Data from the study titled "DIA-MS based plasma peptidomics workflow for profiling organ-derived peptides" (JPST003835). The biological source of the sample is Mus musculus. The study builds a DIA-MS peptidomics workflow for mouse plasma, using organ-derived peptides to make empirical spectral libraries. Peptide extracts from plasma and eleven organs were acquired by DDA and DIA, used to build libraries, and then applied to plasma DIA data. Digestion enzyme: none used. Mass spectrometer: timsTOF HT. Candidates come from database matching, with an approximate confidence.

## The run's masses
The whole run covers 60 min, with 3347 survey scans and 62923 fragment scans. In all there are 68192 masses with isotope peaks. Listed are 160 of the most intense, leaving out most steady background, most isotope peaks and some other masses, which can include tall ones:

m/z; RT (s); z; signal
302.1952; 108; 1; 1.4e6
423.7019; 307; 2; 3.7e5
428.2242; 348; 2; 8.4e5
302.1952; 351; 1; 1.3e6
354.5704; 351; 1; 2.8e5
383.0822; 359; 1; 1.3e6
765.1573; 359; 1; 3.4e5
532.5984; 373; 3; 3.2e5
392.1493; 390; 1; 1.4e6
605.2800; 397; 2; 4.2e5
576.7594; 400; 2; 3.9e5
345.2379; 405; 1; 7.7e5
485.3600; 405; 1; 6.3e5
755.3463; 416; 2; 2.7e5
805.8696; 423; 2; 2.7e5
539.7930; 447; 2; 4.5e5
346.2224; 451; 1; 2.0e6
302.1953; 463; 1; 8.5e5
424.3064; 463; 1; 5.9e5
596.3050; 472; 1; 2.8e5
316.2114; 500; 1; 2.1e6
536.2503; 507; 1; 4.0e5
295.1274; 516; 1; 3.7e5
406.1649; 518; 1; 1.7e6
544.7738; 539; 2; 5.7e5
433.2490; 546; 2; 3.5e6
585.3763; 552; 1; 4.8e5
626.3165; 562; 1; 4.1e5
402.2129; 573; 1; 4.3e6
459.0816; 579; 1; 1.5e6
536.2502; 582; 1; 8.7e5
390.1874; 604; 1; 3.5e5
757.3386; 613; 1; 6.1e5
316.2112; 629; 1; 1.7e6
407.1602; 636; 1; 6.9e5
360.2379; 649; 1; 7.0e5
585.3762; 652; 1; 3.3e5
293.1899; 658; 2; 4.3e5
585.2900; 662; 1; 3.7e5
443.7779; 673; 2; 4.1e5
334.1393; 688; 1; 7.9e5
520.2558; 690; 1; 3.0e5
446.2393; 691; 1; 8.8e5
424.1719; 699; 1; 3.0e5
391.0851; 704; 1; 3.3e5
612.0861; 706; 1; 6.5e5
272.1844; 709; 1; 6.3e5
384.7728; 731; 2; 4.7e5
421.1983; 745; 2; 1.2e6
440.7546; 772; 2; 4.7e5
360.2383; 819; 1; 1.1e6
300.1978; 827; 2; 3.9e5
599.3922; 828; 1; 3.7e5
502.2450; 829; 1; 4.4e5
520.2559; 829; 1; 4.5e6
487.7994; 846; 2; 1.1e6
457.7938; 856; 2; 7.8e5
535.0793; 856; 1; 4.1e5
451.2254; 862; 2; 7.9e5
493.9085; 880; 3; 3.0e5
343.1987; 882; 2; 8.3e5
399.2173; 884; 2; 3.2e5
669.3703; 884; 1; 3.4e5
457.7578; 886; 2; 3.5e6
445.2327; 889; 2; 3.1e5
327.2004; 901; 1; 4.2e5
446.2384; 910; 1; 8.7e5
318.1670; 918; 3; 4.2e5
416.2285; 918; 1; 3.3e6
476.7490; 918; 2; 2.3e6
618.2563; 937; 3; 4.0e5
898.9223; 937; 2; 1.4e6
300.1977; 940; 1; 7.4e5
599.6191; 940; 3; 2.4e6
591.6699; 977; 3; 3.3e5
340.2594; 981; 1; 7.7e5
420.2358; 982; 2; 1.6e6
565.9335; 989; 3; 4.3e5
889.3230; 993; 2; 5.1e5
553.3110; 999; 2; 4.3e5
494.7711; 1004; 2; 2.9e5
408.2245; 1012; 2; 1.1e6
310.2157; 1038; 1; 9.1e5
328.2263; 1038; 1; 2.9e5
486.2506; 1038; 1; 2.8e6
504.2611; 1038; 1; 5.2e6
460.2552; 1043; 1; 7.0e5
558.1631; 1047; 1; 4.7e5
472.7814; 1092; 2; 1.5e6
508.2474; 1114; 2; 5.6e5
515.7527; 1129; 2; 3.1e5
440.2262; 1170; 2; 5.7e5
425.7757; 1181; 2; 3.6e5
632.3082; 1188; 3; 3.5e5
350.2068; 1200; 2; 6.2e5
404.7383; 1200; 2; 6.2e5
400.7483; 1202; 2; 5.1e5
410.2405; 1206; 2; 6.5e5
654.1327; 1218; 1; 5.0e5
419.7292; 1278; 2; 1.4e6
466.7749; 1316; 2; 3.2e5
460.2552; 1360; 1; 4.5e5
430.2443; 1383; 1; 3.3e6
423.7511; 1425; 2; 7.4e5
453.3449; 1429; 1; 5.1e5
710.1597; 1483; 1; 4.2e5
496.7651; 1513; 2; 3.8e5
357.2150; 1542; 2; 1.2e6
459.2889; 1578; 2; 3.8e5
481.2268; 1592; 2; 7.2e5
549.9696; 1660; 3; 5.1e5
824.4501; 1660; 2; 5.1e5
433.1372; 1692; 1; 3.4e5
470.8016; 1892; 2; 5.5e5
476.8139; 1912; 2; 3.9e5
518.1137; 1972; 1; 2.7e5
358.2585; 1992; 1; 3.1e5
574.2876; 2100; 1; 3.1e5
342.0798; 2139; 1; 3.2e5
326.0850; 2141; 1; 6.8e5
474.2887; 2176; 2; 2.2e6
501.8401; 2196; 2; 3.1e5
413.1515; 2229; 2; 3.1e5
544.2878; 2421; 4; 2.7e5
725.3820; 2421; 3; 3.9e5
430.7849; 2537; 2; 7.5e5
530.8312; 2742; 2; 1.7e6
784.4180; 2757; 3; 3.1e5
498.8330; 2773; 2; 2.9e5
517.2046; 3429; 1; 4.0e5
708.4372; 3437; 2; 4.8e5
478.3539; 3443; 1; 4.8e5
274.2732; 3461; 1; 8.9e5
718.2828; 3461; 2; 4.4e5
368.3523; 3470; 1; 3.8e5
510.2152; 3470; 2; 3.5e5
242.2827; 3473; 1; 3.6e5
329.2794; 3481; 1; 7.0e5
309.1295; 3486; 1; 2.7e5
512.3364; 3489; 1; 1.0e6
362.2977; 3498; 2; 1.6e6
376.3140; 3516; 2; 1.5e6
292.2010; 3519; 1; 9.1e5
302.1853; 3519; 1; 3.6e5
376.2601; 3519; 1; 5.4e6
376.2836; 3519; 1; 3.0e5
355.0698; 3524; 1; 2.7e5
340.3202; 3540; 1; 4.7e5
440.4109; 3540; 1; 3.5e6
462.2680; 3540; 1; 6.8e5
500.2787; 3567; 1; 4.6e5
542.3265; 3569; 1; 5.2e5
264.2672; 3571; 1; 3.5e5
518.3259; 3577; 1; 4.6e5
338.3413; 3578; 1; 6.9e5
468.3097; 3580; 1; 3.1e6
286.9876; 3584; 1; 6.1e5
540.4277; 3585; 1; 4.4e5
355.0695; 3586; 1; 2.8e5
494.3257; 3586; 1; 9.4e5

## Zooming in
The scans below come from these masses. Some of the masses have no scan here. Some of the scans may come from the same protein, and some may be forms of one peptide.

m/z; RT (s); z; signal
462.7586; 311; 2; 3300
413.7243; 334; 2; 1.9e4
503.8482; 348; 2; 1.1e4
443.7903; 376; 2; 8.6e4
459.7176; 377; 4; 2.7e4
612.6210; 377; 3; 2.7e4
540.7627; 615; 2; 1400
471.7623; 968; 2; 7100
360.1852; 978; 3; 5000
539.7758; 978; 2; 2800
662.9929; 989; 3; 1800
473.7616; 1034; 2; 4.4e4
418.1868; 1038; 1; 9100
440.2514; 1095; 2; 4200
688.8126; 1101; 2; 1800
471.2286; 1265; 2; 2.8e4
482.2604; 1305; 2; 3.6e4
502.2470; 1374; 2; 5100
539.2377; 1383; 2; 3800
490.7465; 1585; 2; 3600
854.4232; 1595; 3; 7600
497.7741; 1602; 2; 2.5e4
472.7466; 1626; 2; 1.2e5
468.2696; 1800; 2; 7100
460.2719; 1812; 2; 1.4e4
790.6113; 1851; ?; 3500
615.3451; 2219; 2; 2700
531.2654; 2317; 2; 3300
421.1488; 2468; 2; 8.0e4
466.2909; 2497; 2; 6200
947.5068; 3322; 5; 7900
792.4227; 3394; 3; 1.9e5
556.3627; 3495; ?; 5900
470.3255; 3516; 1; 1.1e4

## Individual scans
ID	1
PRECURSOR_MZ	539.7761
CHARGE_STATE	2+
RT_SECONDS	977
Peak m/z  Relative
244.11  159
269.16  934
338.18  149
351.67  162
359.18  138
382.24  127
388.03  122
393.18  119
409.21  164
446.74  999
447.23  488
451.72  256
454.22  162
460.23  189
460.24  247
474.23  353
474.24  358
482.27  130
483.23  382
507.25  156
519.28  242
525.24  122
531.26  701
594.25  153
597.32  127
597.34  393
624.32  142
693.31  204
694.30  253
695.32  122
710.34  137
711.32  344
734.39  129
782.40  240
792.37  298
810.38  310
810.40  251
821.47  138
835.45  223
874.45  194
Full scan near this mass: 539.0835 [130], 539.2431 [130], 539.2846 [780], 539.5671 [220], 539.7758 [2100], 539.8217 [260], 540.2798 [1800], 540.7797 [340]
Peptide matches: {"WGTHQTVHL": "firm"}
Source protein: Pre-mRNA-processing-splicing factor 8 (Prpf8, Q99PV0)
Fragment matches: {"y2": 269.16, "y5": 597.34, "y6": 734.39, "y7": 835.45, "y8^2+": 446.74, "b2": 244.11, "b6": 711.32, "b7": 810.38, "b8^2+": 474.23, "y7-18^2+": 409.21, "y8-18": 874.45, "b6-18": 693.31, "b6-17": 694.30, "b7-18": 792.37, "a7": 782.40, "precursor-17^2+": 531.26, "int TVH": 338.18}

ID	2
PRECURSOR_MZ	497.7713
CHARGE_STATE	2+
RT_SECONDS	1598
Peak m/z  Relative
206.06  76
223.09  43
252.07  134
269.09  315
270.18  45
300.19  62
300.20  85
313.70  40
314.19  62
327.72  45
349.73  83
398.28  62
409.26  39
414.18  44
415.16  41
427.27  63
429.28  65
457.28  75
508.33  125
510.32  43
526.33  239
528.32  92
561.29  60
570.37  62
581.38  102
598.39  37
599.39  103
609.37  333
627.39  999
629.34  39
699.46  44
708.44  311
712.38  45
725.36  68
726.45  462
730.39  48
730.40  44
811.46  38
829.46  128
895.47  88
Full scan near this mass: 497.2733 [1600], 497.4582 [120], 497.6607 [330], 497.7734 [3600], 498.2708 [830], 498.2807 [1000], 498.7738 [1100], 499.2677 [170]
Peptide matches: {"VGLKQTVCF": "firm"}
Source protein: Very long chain fatty acid elongase 3 (Elovl3, O35949)
Fragment matches: {"y2": 269.09, "y6": 725.36, "y8": 895.47, "b3": 270.18, "b4": 398.28, "b5": 526.33, "b6": 627.39, "b6^2+": 314.19, "b7": 726.45, "b8": 829.46, "b5-18": 508.33, "b6-18": 609.37, "b7-18": 708.44, "b8-18": 811.46, "a6": 599.39, "int GLKQ": 427.27, "int KQTV": 457.28}

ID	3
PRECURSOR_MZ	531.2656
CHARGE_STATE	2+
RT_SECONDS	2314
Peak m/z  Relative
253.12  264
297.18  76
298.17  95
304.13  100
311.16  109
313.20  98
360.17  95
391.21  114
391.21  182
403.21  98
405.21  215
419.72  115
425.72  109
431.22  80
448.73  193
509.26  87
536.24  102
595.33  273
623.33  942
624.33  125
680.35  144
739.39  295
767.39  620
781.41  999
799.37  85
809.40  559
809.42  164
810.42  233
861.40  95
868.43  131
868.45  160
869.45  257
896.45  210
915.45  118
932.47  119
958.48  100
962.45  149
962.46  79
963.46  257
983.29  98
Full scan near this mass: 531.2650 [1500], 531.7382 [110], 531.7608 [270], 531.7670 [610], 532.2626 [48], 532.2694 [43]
Peptide matches: {"VGRYFWSF": "good"}
Source protein: Ethanolamine-phosphate phospho-lyase (Etnppl, Q8BWU8)
Fragment matches: {"y2": 253.12, "y7": 962.45, "b3": 313.20, "b5": 623.33, "b6": 809.40, "b6^2+": 405.21, "b7": 896.45, "b7^2+": 448.73, "a5": 595.33, "a6": 781.41}

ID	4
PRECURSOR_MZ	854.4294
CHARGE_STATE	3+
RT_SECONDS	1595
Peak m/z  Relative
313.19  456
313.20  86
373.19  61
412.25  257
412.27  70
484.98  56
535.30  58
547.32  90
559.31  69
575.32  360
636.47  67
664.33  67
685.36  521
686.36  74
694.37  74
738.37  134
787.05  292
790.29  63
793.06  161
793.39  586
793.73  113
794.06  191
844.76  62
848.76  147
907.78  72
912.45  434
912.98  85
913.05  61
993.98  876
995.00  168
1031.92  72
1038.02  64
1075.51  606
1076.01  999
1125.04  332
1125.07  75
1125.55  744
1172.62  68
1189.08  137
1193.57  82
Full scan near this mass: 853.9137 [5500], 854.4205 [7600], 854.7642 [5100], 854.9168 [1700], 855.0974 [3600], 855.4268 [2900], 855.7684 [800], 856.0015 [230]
Peptide matches: {"AIQVYYNPDQPPKPGMIDSATQK": "good"}
Source protein: Fibrinogen gamma chain (Fgg, Q8VCM7)
Fragment matches: {"y13^2+": 685.36, "y17^2+": 912.45, "y18^2+": 993.98, "y19^2+": 1075.51, "y20^2+": 1125.04, "y21^2+": 1189.08, "b3": 313.19, "b4": 412.25, "b5": 575.32, "b6": 738.37, "y7-17^2+": 373.19, "a5": 547.32, "precursor-17^3+": 848.76, "y19^2+ isotope": 1076.01, "y20^2+ isotope": 1125.55}

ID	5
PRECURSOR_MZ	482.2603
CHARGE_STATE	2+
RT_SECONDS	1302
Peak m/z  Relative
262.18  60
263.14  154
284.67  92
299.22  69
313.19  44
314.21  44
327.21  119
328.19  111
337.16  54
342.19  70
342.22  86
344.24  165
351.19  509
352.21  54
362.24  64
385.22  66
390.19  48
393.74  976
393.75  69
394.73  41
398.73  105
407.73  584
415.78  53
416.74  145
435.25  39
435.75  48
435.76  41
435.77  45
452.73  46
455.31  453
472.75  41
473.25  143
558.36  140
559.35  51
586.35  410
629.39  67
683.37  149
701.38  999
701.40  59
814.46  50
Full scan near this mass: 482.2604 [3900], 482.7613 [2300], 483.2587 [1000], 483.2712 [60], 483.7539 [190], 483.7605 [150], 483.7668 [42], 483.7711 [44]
Peptide matches: {"RGLKMDLM": "good"}
Source protein: Very long chain fatty acid elongase 3 (Elovl3, O35949)
Fragment matches: {"y2": 263.14, "b3": 327.21, "b4": 455.31, "b5": 586.35, "b6": 701.38, "b6^2+": 351.19, "b7": 814.46, "b7^2+": 407.73, "b5-18^2+": 284.67, "b6-18": 683.37, "b6-18^2+": 342.19, "b7-18^2+": 398.73, "a3": 299.22, "a5": 558.36, "precursor-18^2+": 473.25}

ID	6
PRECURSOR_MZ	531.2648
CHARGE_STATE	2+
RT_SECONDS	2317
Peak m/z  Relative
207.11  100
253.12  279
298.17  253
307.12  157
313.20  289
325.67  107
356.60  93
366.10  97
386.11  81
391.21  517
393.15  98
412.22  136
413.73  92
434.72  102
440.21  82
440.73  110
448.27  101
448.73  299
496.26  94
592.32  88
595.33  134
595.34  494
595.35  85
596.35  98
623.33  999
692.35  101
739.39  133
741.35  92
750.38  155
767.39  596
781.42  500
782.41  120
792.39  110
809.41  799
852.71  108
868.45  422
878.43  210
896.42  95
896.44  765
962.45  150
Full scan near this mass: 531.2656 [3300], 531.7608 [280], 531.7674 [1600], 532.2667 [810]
The same precursor as scan 3 and at about the same time. Shared peaks include scan 3's b3, b5, b6, b7, b7^2+, y2 and y7.
Peptide matches: {"VGRYFWSF": "firm"}
Source protein: Ethanolamine-phosphate phospho-lyase (Etnppl, Q8BWU8)
Fragment matches: {"y2": 253.12, "y7": 962.45, "b3": 313.20, "b5": 623.33, "b6": 809.41, "b7": 896.44, "b7^2+": 448.73, "b6-17": 792.39, "b7-18": 878.43, "b7-17^2+": 440.21, "a5": 595.34, "a6": 781.42, "a7": 868.45}

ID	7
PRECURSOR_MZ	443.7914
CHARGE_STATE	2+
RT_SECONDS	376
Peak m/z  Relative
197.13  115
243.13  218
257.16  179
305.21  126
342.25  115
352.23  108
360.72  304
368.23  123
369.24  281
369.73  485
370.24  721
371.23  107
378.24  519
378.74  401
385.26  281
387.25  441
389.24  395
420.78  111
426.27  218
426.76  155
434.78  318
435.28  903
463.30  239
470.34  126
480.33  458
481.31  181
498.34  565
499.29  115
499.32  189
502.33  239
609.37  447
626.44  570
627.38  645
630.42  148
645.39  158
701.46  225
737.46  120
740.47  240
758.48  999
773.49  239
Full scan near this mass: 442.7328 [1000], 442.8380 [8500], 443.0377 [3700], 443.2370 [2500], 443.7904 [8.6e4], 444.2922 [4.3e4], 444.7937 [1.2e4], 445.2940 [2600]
Peptide matches: {"KGAKIKEL": "firm"}
Source protein: Heterogeneous nuclear ribonucleoprotein K (Hnrnpk, P61979)
Fragment matches: {"y3": 389.24, "y4": 502.33, "y5": 630.42, "y6": 701.46, "y7": 758.48, "b3": 257.16, "b4": 385.26, "b5": 498.34, "b6": 626.44, "b7^2+": 378.24, "y2-18": 243.13, "y3-18": 371.23, "y7-18": 740.47, "b4-17": 368.23, "b5-18": 480.33, "b5-17": 481.31, "b6-17^2+": 305.21, "b7-18": 737.46, "b7-18^2+": 369.24, "b7-17^2+": 369.73, "precursor-18^2+": 434.78, "precursor-17^2+": 435.28, "int GAKI": 370.24, "int KIKE": 499.32}

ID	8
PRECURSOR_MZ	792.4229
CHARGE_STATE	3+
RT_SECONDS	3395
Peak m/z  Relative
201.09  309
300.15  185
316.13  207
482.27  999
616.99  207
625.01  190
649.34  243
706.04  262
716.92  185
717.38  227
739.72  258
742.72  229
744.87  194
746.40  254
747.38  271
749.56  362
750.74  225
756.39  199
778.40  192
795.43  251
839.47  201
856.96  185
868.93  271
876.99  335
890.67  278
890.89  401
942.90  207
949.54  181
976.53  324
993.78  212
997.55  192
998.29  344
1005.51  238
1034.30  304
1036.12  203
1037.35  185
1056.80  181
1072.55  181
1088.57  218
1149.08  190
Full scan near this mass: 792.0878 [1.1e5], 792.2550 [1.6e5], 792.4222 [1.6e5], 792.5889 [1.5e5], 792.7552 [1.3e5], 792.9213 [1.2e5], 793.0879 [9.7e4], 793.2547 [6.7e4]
Peptide matches: no reliable match

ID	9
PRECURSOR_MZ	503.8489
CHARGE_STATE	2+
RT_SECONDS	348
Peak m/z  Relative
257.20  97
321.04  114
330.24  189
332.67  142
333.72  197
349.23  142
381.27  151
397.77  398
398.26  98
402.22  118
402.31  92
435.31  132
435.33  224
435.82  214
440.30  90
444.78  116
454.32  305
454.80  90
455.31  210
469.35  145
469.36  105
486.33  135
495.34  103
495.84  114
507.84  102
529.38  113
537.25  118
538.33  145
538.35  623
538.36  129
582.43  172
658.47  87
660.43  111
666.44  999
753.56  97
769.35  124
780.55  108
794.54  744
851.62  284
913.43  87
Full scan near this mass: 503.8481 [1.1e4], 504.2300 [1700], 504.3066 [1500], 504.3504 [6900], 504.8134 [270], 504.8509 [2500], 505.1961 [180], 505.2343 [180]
Peptide matches: {"VLKKIIRH": "good"}
Source protein: Tenascin (Tnc, Q80YX1)
Fragment matches: {"y4": 538.35, "y5": 666.44, "y5^2+": 333.72, "y6": 794.54, "y6^2+": 397.77, "y7^2+": 454.32, "b4": 469.35, "b5": 582.43, "b7": 851.62, "precursor-17^2+": 495.34, "int KK": 257.20, "precursor-17^2+ isotope": 495.84}

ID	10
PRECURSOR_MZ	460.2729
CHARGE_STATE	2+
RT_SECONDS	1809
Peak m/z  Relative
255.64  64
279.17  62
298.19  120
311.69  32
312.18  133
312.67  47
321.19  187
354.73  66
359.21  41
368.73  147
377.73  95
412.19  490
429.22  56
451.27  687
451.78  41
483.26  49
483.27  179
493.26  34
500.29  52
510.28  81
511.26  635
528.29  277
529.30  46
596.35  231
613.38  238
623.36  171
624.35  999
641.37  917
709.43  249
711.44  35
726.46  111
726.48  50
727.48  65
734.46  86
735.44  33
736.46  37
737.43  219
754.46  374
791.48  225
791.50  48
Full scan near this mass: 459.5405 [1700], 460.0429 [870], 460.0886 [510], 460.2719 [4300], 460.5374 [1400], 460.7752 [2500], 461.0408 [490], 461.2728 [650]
Peptide matches: {"QGSRVLIF": "firm"}
Source protein: SWI/SNF-related matrix-associated actin-dependent regulator of chromatin subfamily A member 5 (Smarca5, Q91ZW3) (or a close relative)
Fragment matches: {"y2": 279.17, "y6": 734.46, "y7": 791.48, "b4": 429.22, "b5": 528.29, "b6": 641.37, "b6^2+": 321.19, "b7": 754.46, "b7^2+": 377.73, "b4-17": 412.19, "b5-18": 510.28, "b5-17": 511.26, "b5-18^2+": 255.64, "b6-18": 623.36, "b6-17": 624.35, "b6-18^2+": 312.18, "b6-17^2+": 312.67, "b7-17": 737.43, "b7-18^2+": 368.73, "a5": 500.29, "a6": 613.38, "a7": 726.46, "precursor-18^2+": 451.27}

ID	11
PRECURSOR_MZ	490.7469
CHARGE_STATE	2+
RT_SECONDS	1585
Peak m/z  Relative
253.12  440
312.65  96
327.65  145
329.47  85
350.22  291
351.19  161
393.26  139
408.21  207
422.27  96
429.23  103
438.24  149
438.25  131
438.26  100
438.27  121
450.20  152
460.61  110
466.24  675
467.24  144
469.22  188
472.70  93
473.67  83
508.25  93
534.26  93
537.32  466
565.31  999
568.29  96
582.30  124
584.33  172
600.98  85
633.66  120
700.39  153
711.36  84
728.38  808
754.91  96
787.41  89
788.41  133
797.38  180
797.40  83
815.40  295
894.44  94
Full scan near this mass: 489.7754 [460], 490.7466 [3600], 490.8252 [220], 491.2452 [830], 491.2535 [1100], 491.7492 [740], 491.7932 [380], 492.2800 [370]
Peptide matches: {"SGALHVYSF": "firm"}
Source protein: Phosphatidylinositol-glycan-specific phospholipase D (Gpld1, O70362)
Fragment matches: {"y2": 253.12, "b5": 466.24, "b6": 565.31, "b7": 728.38, "b8": 815.40, "b8^2+": 408.21, "b8-18": 797.40, "a6": 537.32, "a8": 787.41}

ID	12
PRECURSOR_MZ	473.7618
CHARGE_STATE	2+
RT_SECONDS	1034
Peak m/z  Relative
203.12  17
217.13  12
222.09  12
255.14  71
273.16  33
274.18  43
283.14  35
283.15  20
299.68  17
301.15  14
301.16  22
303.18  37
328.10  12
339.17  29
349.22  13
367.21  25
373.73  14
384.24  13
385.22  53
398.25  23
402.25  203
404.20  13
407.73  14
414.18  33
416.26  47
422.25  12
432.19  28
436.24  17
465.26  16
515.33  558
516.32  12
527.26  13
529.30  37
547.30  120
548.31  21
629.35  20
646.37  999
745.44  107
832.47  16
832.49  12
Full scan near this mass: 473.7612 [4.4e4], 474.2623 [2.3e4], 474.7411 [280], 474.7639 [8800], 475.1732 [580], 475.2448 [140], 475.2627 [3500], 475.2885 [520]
Peptide matches: {"GGSVMIQRV": "firm"}
Source protein: Protein phosphatase 1B (Ppm1b, P36993) (or a close relative)
Fragment matches: {"y2": 274.18, "y3": 402.25, "y4": 515.33, "y5": 646.37, "y6": 745.44, "y7": 832.47, "b4": 301.15, "b5": 432.19, "y3-18": 384.24, "y3-17": 385.22, "y7-18^2+": 407.73, "y8-18^2+": 436.24, "b4-18": 283.14, "b5-18": 414.18, "b6-18": 527.26, "a4": 273.16, "a5": 404.20, "int IQR": 398.25}

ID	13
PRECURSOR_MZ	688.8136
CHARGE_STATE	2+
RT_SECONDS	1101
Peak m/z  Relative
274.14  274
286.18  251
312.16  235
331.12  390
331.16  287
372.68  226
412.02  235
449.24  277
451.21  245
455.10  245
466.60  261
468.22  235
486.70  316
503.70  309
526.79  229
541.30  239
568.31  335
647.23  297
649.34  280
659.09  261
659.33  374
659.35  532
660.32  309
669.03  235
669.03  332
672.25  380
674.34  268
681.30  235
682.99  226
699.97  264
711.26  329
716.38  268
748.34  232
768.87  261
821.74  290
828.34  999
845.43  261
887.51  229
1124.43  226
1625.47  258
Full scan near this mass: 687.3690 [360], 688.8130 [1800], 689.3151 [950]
Peptide matches: {"SGADPEDGVGSSVVT": "tentative"}
Source protein: Protein tyrosine phosphatase receptor type C-associated protein (Ptprcap, Q64697), if the peptide is right
Fragment matches: {"b4": 331.12, "b7": 672.25, "b9": 828.34, "b8-18": 711.26}

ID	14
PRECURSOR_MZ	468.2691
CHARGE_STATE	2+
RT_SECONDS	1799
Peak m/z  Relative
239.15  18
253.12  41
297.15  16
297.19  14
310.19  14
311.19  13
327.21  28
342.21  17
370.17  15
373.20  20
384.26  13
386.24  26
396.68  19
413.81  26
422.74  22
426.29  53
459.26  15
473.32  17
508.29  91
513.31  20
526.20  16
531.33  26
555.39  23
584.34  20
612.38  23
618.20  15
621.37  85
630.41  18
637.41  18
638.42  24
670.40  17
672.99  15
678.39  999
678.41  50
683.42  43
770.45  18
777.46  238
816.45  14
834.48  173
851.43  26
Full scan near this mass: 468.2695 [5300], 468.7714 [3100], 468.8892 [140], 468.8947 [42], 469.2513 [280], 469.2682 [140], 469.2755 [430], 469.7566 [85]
Peptide matches: {"TGVGIRVSF": "firm"}
Source protein: Structural maintenance of chromosomes protein 3 (Smc3, Q9CW03)
Fragment matches: {"y2": 253.12, "y4": 508.29, "y5": 621.37, "y5^2+": 311.19, "y6": 678.39, "y7": 777.46, "y8": 834.48, "b6": 584.34, "b7": 683.42, "b7^2+": 342.21, "b8": 770.45, "b4-18": 297.15, "precursor-18^2+": 459.26, "int GIR": 327.21}

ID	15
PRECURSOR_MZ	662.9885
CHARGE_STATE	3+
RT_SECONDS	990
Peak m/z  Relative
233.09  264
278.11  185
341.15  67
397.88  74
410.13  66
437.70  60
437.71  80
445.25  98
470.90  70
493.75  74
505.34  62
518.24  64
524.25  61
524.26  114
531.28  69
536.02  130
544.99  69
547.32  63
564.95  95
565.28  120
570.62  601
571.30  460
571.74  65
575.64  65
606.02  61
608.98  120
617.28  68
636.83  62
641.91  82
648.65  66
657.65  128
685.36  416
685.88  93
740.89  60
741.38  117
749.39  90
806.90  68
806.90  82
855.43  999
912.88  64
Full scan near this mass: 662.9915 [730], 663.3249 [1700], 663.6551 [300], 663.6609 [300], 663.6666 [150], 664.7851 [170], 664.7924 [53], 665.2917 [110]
Peptide matches: {"YNPDQPPKPGMIDSATQK": "good"}
Source protein: Fibrinogen gamma chain (Fgg, Q8VCM7)
Fragment matches: {"y10^2+": 524.26, "y12^2+": 636.83, "y13^2+": 685.36, "y14^2+": 749.39, "y15^2+": 806.90, "y16^2+": 855.43, "y16^3+": 570.62, "b2": 278.11}

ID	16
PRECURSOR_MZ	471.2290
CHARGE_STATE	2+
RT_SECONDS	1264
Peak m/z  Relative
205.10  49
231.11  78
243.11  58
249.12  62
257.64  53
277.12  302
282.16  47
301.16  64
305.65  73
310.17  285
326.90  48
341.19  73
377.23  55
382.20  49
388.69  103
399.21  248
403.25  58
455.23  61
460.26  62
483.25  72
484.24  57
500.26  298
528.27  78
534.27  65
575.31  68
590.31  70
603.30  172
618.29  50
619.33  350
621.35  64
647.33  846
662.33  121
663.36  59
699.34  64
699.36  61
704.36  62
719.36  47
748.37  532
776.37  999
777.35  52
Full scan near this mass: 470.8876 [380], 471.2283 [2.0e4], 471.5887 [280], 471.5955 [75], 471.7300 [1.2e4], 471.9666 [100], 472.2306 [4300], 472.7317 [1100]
Peptide matches: {"GGQRTFEF": "firm"}
Source protein: Programmed cell death protein 2-like (Pdcd2l, Q8C5N5)
Fragment matches: {"y5": 699.34, "b3": 243.11, "b4": 399.21, "b5": 500.26, "b6": 647.33, "b7": 776.37, "b7^2+": 388.69, "y2-18": 277.12, "a6": 619.33, "a7": 748.37, "int TF-18": 231.11, "int TF": 249.12, "int RTFE": 534.27}

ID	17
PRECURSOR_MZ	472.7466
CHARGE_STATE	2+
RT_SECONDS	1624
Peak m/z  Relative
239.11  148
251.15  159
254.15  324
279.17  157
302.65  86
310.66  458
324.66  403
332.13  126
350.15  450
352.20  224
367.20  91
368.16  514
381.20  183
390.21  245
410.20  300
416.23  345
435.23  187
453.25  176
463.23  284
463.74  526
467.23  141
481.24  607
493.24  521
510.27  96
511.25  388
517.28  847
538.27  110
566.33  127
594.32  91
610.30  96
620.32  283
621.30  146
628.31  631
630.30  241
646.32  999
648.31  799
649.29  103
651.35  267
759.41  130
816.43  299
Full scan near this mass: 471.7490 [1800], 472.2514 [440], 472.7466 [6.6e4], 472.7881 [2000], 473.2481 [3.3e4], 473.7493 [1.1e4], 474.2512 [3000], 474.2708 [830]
Peptide matches: {"QGIETHLF": "firm"}
Source protein: Beta-1-syntrophin (Sntb1, Q99L88)
Fragment matches: {"y2": 279.17, "y3": 416.23, "y4": 517.28, "y5": 646.32, "y6": 759.41, "y7": 816.43, "b7^2+": 390.21, "y5-18": 628.31, "b4-18": 410.20, "b5-18": 511.25, "b6-18": 648.31, "b6-17": 649.29, "b6-18^2+": 324.66, "b7-18^2+": 381.20, "precursor-18^2+": 463.74, "int HL": 251.15, "int ETH-18": 350.15, "int THL": 352.20, "int ETH": 368.16, "int IETH": 481.24}

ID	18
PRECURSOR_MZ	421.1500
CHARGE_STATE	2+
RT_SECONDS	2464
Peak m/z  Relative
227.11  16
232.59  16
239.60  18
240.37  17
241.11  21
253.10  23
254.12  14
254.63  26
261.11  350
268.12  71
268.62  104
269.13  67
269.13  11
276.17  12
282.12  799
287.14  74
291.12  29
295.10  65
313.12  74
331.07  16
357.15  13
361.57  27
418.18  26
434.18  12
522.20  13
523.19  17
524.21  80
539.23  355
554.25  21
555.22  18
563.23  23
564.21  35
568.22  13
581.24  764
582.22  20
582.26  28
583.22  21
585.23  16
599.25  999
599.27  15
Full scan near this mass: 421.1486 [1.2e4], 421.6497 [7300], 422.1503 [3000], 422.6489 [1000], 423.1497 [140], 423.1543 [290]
Peptide matches: not identified

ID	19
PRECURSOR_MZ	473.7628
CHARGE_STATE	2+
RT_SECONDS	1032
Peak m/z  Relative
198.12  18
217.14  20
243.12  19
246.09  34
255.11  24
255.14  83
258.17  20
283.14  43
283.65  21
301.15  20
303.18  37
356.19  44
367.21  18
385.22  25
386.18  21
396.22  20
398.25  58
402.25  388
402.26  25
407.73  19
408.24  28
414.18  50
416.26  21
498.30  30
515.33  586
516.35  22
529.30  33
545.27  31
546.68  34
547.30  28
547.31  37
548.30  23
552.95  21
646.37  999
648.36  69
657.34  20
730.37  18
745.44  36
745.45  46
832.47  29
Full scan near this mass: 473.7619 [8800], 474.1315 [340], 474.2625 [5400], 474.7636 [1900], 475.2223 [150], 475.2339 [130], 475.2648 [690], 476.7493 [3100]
The same precursor as scan 12 and at about the same time. Recurring here: scan 12's b4, y3, y4, y5, y6 and y7.
Peptide matches: {"GGSVMIQRV": "firm"}
Source protein: Protein phosphatase 1B (Ppm1b, P36993) (or a close relative)
Fragment matches: {"y3": 402.25, "y4": 515.33, "y4^2+": 258.17, "y5": 646.37, "y6": 745.44, "y7": 832.47, "b4": 301.15, "b6": 545.27, "y3-17": 385.22, "y4-17": 498.30, "y7-18^2+": 407.73, "b4-18": 283.14, "b5-18": 414.18, "int IQR": 398.25}

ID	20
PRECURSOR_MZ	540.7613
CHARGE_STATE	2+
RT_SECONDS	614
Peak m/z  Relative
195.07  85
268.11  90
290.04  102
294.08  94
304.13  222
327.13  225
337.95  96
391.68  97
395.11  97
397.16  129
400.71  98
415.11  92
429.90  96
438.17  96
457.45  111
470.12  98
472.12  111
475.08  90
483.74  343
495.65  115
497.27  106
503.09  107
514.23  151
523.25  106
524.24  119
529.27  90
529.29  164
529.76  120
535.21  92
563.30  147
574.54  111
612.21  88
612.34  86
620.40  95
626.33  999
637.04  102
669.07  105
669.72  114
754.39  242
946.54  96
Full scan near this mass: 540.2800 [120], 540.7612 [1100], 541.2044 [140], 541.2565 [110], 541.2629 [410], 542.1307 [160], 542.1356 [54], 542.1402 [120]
Peptide matches: {"NPDQPPKPGM": "firm"}
Source protein: Fibrinogen gamma chain (Fgg, Q8VCM7)
Fragment matches: {"y3": 304.13, "y6": 626.33, "y7": 754.39, "y9^2+": 483.74, "b3": 327.13, "b2-17": 195.07}

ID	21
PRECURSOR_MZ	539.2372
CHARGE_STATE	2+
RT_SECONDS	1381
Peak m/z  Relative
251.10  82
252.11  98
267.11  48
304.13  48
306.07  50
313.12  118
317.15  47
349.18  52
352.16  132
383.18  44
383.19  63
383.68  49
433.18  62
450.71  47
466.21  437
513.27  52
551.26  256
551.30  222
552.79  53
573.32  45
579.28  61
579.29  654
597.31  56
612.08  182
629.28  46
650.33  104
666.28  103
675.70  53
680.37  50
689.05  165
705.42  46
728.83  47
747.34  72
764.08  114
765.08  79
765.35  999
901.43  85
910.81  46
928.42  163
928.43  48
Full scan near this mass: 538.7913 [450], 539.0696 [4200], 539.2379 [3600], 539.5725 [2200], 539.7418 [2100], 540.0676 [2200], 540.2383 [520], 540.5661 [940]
Peptide matches: {"VDHNIADYM": "firm"}
Source protein: Pre-mRNA-processing-splicing factor 8 (Prpf8, Q99PV0)
Fragment matches: {"y2": 313.12, "b3": 352.16, "b4": 466.21, "b5": 579.29, "b6": 650.33, "b7": 765.35, "b7^2+": 383.18, "b8": 928.42, "b6-17^2+": 317.15, "b7-18": 747.34, "a5": 551.30, "int HN": 252.11}

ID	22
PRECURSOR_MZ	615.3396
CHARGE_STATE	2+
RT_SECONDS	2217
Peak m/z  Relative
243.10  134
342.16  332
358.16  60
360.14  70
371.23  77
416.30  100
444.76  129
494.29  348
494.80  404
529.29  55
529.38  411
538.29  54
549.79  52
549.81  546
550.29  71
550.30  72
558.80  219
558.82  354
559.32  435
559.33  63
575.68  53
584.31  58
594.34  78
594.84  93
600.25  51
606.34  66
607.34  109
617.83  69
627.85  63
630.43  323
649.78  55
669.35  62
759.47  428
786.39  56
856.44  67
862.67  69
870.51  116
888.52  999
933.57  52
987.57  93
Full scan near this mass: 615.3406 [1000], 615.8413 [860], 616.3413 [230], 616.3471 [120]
Peptide matches: {"[Acetyl]-AEVEETLKRL": "firm"}
Source protein: Dynein light chain roadblock-type 1 (Dynlrb1, P62627)
Fragment matches: {"y3": 416.30, "y4": 529.38, "y5": 630.43, "y6": 759.47, "y7": 888.52, "y7^2+": 444.76, "y8": 987.57, "y8^2+": 494.29, "y9^2+": 558.82, "b2": 243.10, "b3": 342.16, "b5": 600.25, "b9^2+": 549.79, "y6-18^2+": 371.23, "y7-18": 870.51, "y9-18^2+": 549.81, "y9-17^2+": 550.30, "precursor-18^2+": 606.34, "int EVE": 358.16, "int EET": 360.14, "y8^2+ isotope": 494.80, "b9^2+ isotope": 550.29, "y9^2+ isotope": 559.32}

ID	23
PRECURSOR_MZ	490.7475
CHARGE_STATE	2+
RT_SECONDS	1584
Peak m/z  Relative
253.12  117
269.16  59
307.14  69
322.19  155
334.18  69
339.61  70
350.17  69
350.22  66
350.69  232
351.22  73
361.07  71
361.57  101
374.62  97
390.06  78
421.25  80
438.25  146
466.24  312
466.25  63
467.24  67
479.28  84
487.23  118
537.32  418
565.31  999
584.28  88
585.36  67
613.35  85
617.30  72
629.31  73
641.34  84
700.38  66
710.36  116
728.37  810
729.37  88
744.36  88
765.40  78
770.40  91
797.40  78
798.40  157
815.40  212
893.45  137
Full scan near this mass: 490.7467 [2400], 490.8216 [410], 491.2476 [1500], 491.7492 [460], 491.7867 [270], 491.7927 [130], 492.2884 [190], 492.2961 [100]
Same precursor as scan 11 and at about the same time. Recurring here: scan 11's b5, b6, b7, b8 and y2.
Peptide matches: {"SGALHVYSF": "firm"}
Source protein: Phosphatidylinositol-glycan-specific phospholipase D (Gpld1, O70362)
Fragment matches: {"y2": 253.12, "y6": 765.40, "y8": 893.45, "b5": 466.24, "b6": 565.31, "b7": 728.37, "b8": 815.40, "b7-18": 710.36, "b8-18": 797.40, "a5": 438.25, "a6": 537.32, "a7": 700.38, "int ALH": 322.19, "int HVYS": 487.23}

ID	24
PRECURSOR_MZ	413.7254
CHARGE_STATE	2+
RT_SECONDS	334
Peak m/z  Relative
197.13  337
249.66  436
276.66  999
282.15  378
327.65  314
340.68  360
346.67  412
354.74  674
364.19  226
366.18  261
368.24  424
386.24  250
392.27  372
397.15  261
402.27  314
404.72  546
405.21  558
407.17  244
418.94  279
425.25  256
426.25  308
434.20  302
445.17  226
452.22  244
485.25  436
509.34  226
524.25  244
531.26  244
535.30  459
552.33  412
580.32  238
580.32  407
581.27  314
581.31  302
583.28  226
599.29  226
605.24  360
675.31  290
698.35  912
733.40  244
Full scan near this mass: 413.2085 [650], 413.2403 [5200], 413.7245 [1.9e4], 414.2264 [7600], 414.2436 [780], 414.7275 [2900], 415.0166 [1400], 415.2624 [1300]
Peptide matches: {"KGVTGHEV": "good"}
Source protein: Ceramide transfer protein (Cert1, Q9EQG9)
Fragment matches: {"y7": 698.35, "b4": 386.24, "b6": 580.32, "y3-18": 366.18, "y5-18": 524.25, "b5-18": 425.25, "b6-17^2+": 282.15, "b7-17^2+": 346.67, "a6": 552.33, "precursor-18^2+": 404.72, "precursor-17^2+": 405.21}

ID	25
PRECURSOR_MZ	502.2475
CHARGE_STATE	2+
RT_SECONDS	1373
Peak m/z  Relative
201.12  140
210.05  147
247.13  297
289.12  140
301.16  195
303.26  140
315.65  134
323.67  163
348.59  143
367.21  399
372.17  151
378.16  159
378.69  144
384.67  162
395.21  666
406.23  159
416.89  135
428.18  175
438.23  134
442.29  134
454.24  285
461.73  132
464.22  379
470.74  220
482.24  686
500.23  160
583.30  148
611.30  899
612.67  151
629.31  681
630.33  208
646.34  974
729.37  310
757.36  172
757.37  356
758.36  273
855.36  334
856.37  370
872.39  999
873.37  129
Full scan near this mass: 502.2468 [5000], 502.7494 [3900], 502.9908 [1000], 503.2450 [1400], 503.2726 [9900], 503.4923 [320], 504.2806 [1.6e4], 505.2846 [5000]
Peptide matches: {"SGIHSFQDL": "good"}
Source protein: Perilipin-3 (Plin3, Q9DBG5)
Fragment matches: {"y2": 247.13, "b4": 395.21, "b5": 482.24, "b6": 629.31, "b7": 757.36, "b8": 872.39, "b5-18": 464.22, "b6-18": 611.30, "b8-17": 855.36, "b8-17^2+": 428.18, "a4": 367.21, "a5": 454.24, "a7": 729.37, "int HSF": 372.17, "int HSFQ": 500.23}

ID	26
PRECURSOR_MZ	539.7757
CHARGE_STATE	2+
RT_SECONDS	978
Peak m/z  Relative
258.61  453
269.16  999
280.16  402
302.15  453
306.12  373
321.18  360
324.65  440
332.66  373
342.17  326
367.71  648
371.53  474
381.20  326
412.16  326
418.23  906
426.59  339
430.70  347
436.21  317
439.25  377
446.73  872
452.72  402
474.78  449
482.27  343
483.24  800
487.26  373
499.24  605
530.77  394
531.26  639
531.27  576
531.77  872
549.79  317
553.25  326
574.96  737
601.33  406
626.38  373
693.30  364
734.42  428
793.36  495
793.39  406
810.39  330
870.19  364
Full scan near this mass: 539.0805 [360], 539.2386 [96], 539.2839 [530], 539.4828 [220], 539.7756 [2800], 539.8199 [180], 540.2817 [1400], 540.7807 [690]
The same precursor as scan 1 and at about the same time. The peaks in common include scan 1's b7, y2 and y8^2+.
Peptide matches: {"WGTHQTVHL": "good"}
Source protein: Pre-mRNA-processing-splicing factor 8 (Prpf8, Q99PV0)
Fragment matches: {"y2": 269.16, "y6^2+": 367.71, "y7^2+": 418.23, "y8^2+": 446.73, "b7": 810.39, "b6-18": 693.30, "b7-17": 793.36, "precursor-18^2+": 530.77, "precursor-17^2+": 531.27}

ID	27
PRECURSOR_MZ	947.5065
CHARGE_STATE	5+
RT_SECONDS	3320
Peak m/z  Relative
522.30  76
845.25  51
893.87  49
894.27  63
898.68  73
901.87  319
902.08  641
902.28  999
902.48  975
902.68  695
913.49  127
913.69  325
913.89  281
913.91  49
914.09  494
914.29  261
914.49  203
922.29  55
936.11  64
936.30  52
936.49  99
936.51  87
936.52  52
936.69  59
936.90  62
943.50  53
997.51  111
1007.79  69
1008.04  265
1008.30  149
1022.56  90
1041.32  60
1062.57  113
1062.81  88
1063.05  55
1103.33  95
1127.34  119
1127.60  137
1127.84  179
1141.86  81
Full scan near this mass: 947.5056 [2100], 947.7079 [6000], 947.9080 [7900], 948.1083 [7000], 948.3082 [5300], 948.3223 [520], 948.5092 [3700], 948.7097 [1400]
Peptide matches: no confident match

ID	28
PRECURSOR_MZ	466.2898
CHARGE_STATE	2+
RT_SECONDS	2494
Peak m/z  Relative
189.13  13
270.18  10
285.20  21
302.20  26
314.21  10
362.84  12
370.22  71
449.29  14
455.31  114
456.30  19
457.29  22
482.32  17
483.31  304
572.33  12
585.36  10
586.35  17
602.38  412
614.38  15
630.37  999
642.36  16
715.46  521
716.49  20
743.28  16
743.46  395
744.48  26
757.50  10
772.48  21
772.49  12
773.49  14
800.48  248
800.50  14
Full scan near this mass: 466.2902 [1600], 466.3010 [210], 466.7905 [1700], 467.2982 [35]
Peptide matches: {"RGVGLFIGI": "firm"}
Source protein: Ethanolamine-phosphate phospho-lyase (Etnppl, Q8BWU8)
Fragment matches: {"y2": 189.13, "y3": 302.20, "b4": 370.22, "b5": 483.31, "b6": 630.37, "b7": 743.46, "b8": 800.48, "a3": 285.20, "a5": 455.31, "a6": 602.38, "a7": 715.46, "precursor-18^2+": 457.29}

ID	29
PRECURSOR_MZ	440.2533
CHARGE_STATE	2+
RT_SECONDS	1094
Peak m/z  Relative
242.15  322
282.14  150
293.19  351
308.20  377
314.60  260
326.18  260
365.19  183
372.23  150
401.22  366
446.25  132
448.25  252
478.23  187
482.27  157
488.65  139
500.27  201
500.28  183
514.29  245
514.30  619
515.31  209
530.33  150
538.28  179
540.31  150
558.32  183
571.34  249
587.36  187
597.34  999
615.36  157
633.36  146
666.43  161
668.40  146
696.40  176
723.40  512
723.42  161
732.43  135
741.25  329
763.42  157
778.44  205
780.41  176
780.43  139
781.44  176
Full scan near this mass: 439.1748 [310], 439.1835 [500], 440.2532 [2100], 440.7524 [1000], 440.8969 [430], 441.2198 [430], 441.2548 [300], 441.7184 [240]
Peptide matches: {"VGMIITFV": "fair", "VGLMLLSF": "speculative"}
Source protein: Signal peptide peptidase-like 2A (Sppl2a, Q9JJF9), if the peptide is right
Fragment matches (first sequence): {"y6": 723.40, "y7": 780.43, "b4": 401.22, "b5": 514.30, "b6": 615.36, "b6-18": 597.34}

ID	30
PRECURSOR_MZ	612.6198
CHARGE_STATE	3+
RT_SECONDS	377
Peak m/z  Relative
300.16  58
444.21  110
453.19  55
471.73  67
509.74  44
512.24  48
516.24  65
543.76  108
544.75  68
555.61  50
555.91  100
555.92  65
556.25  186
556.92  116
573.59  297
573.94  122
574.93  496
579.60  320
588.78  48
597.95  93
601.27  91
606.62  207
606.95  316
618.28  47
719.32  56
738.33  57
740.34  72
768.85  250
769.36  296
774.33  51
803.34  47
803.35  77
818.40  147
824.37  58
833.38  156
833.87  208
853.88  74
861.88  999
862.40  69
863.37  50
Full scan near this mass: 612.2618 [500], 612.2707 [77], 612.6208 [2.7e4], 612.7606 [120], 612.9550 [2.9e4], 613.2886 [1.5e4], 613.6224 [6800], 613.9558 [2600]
Peptide matches: {"IGEGQQHHMGGSKQAGDV": "good"}
Source protein: Fibrinogen gamma chain (Fgg, Q8VCM7)
Fragment matches: {"y9": 818.40, "y11^2+": 543.76, "y14^2+": 740.34, "y15^2+": 768.85, "y16^2+": 833.38, "y17^2+": 861.88, "y17^3+": 574.93, "b3": 300.16, "b8^2+": 444.21, "b9^2+": 509.74, "b14^2+": 738.33, "y16-18^2+": 824.37, "b12-18^2+": 601.27, "precursor-18^3+": 606.62, "precursor-17^3+": 606.95, "y15^2+ isotope": 769.36, "y16^2+ isotope": 833.87}

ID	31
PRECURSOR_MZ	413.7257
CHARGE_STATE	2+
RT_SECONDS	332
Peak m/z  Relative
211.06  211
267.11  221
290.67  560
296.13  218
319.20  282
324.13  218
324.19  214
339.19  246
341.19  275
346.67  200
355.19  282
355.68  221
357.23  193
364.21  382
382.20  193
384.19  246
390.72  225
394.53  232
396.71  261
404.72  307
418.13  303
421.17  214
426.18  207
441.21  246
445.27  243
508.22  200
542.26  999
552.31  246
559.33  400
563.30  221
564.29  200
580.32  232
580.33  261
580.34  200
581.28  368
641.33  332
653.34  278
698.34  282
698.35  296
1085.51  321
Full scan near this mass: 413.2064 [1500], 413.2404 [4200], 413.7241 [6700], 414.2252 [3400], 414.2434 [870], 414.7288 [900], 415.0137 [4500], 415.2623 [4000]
Peptide matches: {"KGVTGHEV": "firm"}
Source protein: Ceramide transfer protein (Cert1, Q9EQG9)
Fragment matches: {"y3": 384.19, "y4": 441.21, "y5": 542.26, "y6": 641.33, "y7": 698.34, "b6": 580.32, "b7^2+": 355.19, "b6-17": 563.30, "b7-17^2+": 346.67, "precursor-18^2+": 404.72, "int GHE": 324.13}

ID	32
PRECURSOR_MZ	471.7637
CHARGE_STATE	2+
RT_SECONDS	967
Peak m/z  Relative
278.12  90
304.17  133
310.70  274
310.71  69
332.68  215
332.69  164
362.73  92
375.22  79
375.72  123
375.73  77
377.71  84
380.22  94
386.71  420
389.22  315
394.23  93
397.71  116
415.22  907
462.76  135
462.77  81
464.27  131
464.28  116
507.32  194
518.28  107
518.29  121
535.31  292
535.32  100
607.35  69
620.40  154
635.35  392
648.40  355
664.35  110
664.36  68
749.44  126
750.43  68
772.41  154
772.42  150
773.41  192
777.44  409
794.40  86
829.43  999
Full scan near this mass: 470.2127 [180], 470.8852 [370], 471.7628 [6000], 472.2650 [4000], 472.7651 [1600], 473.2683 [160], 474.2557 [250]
Peptide matches: {"IGHRALEF": "firm"}
Source protein: Phosphatidylinositol-glycan-specific phospholipase D (Gpld1, O70362)
Fragment matches: {"y5": 635.35, "y6": 772.41, "y6^2+": 386.71, "y7": 829.43, "y7^2+": 415.22, "b4": 464.28, "b5": 535.31, "b6": 648.40, "b7": 777.44, "b7^2+": 389.22, "y6-18^2+": 377.71, "b5-17": 518.28, "b7-18^2+": 380.22, "a5": 507.32, "a6": 620.40, "a7": 749.44, "precursor-18^2+": 462.76}

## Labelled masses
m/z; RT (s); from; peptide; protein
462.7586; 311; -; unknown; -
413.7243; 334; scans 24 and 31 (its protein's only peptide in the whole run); KGVTGHEV; Cert1 (rests on one peptide)
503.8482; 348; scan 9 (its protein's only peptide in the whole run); VLKKIIRH; Tnc (rests on one peptide)
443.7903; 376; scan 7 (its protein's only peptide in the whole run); KGAKIKEL; Hnrnpk (rests on one peptide)
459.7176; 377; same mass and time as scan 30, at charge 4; IGEGQQHHMGGSKQAGDV; Fgg
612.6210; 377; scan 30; IGEGQQHHMGGSKQAGDV; Fgg
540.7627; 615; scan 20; NPDQPPKPGM; Fgg
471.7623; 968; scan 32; IGHRALEF; Gpld1
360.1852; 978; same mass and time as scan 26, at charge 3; WGTHQTVHL; Prpf8
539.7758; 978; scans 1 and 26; WGTHQTVHL; Prpf8
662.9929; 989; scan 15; YNPDQPPKPGMIDSATQK; Fgg
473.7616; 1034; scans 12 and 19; GGSVMIQRV; Ppm1b (or a close relative)
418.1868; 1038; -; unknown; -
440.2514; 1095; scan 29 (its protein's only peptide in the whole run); VGMIITFV (uncertain); Sppl2a, if the peptide is right (rests on one peptide)
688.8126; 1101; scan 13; SGADPEDGVGSSVVT (uncertain); Ptprcap, if the peptide is right
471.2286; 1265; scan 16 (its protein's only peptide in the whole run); GGQRTFEF; Pdcd2l (rests on one peptide)
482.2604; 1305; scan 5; RGLKMDLM; Elovl3
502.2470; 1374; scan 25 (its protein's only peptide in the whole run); SGIHSFQDL; Plin3 (rests on one peptide)
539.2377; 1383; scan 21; VDHNIADYM; Prpf8
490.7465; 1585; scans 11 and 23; SGALHVYSF; Gpld1
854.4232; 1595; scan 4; AIQVYYNPDQPPKPGMIDSATQK; Fgg
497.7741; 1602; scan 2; VGLKQTVCF; Elovl3
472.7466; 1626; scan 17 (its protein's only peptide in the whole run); QGIETHLF; Sntb1 (rests on one peptide)
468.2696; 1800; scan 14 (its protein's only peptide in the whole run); TGVGIRVSF; Smc3 (rests on one peptide)
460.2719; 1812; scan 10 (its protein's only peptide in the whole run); QGSRVLIF; Smarca5 (or a close relative) (rests on one peptide)
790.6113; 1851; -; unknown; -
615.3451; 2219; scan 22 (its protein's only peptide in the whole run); [Acetyl]-AEVEETLKRL; Dynlrb1 (rests on one peptide)
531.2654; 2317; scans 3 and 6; VGRYFWSF; Etnppl
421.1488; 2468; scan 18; unknown; -
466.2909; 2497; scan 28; RGVGLFIGI; Etnppl
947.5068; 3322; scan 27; unknown; -
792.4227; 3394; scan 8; unknown; -
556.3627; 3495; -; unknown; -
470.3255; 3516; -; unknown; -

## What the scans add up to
- Scans 1, 21 and 26: 2 peptides of Pre-mRNA-processing-splicing factor 8 (Prpf8, Q99PV0). These scans cover residues 1001-1009 and 2151-2159 of its 2335 residues.
- Scans 2 and 5: 2 peptides of Very long chain fatty acid elongase 3 (Elovl3, O35949). These scans cover residues 9-16 and 97-105 of its 271 residues.
- Scans 3, 6 and 28: 2 peptides of Ethanolamine-phosphate phospho-lyase (Etnppl, Q8BWU8). These scans cover residues 255-262 and 361-369 of its 499 residues.
- Scans 4, 15, 20 and 30: 4 peptides of Fibrinogen gamma chain (Fgg, Q8VCM7). These scans cover residues 88-110 and 419-436 of its 436 residues.
- Scans 11, 23 and 32: 2 peptides of Phosphatidylinositol-glycan-specific phospholipase D (Gpld1, O70362). These scans cover residues 32-39 and 826-834 of its 837 residues.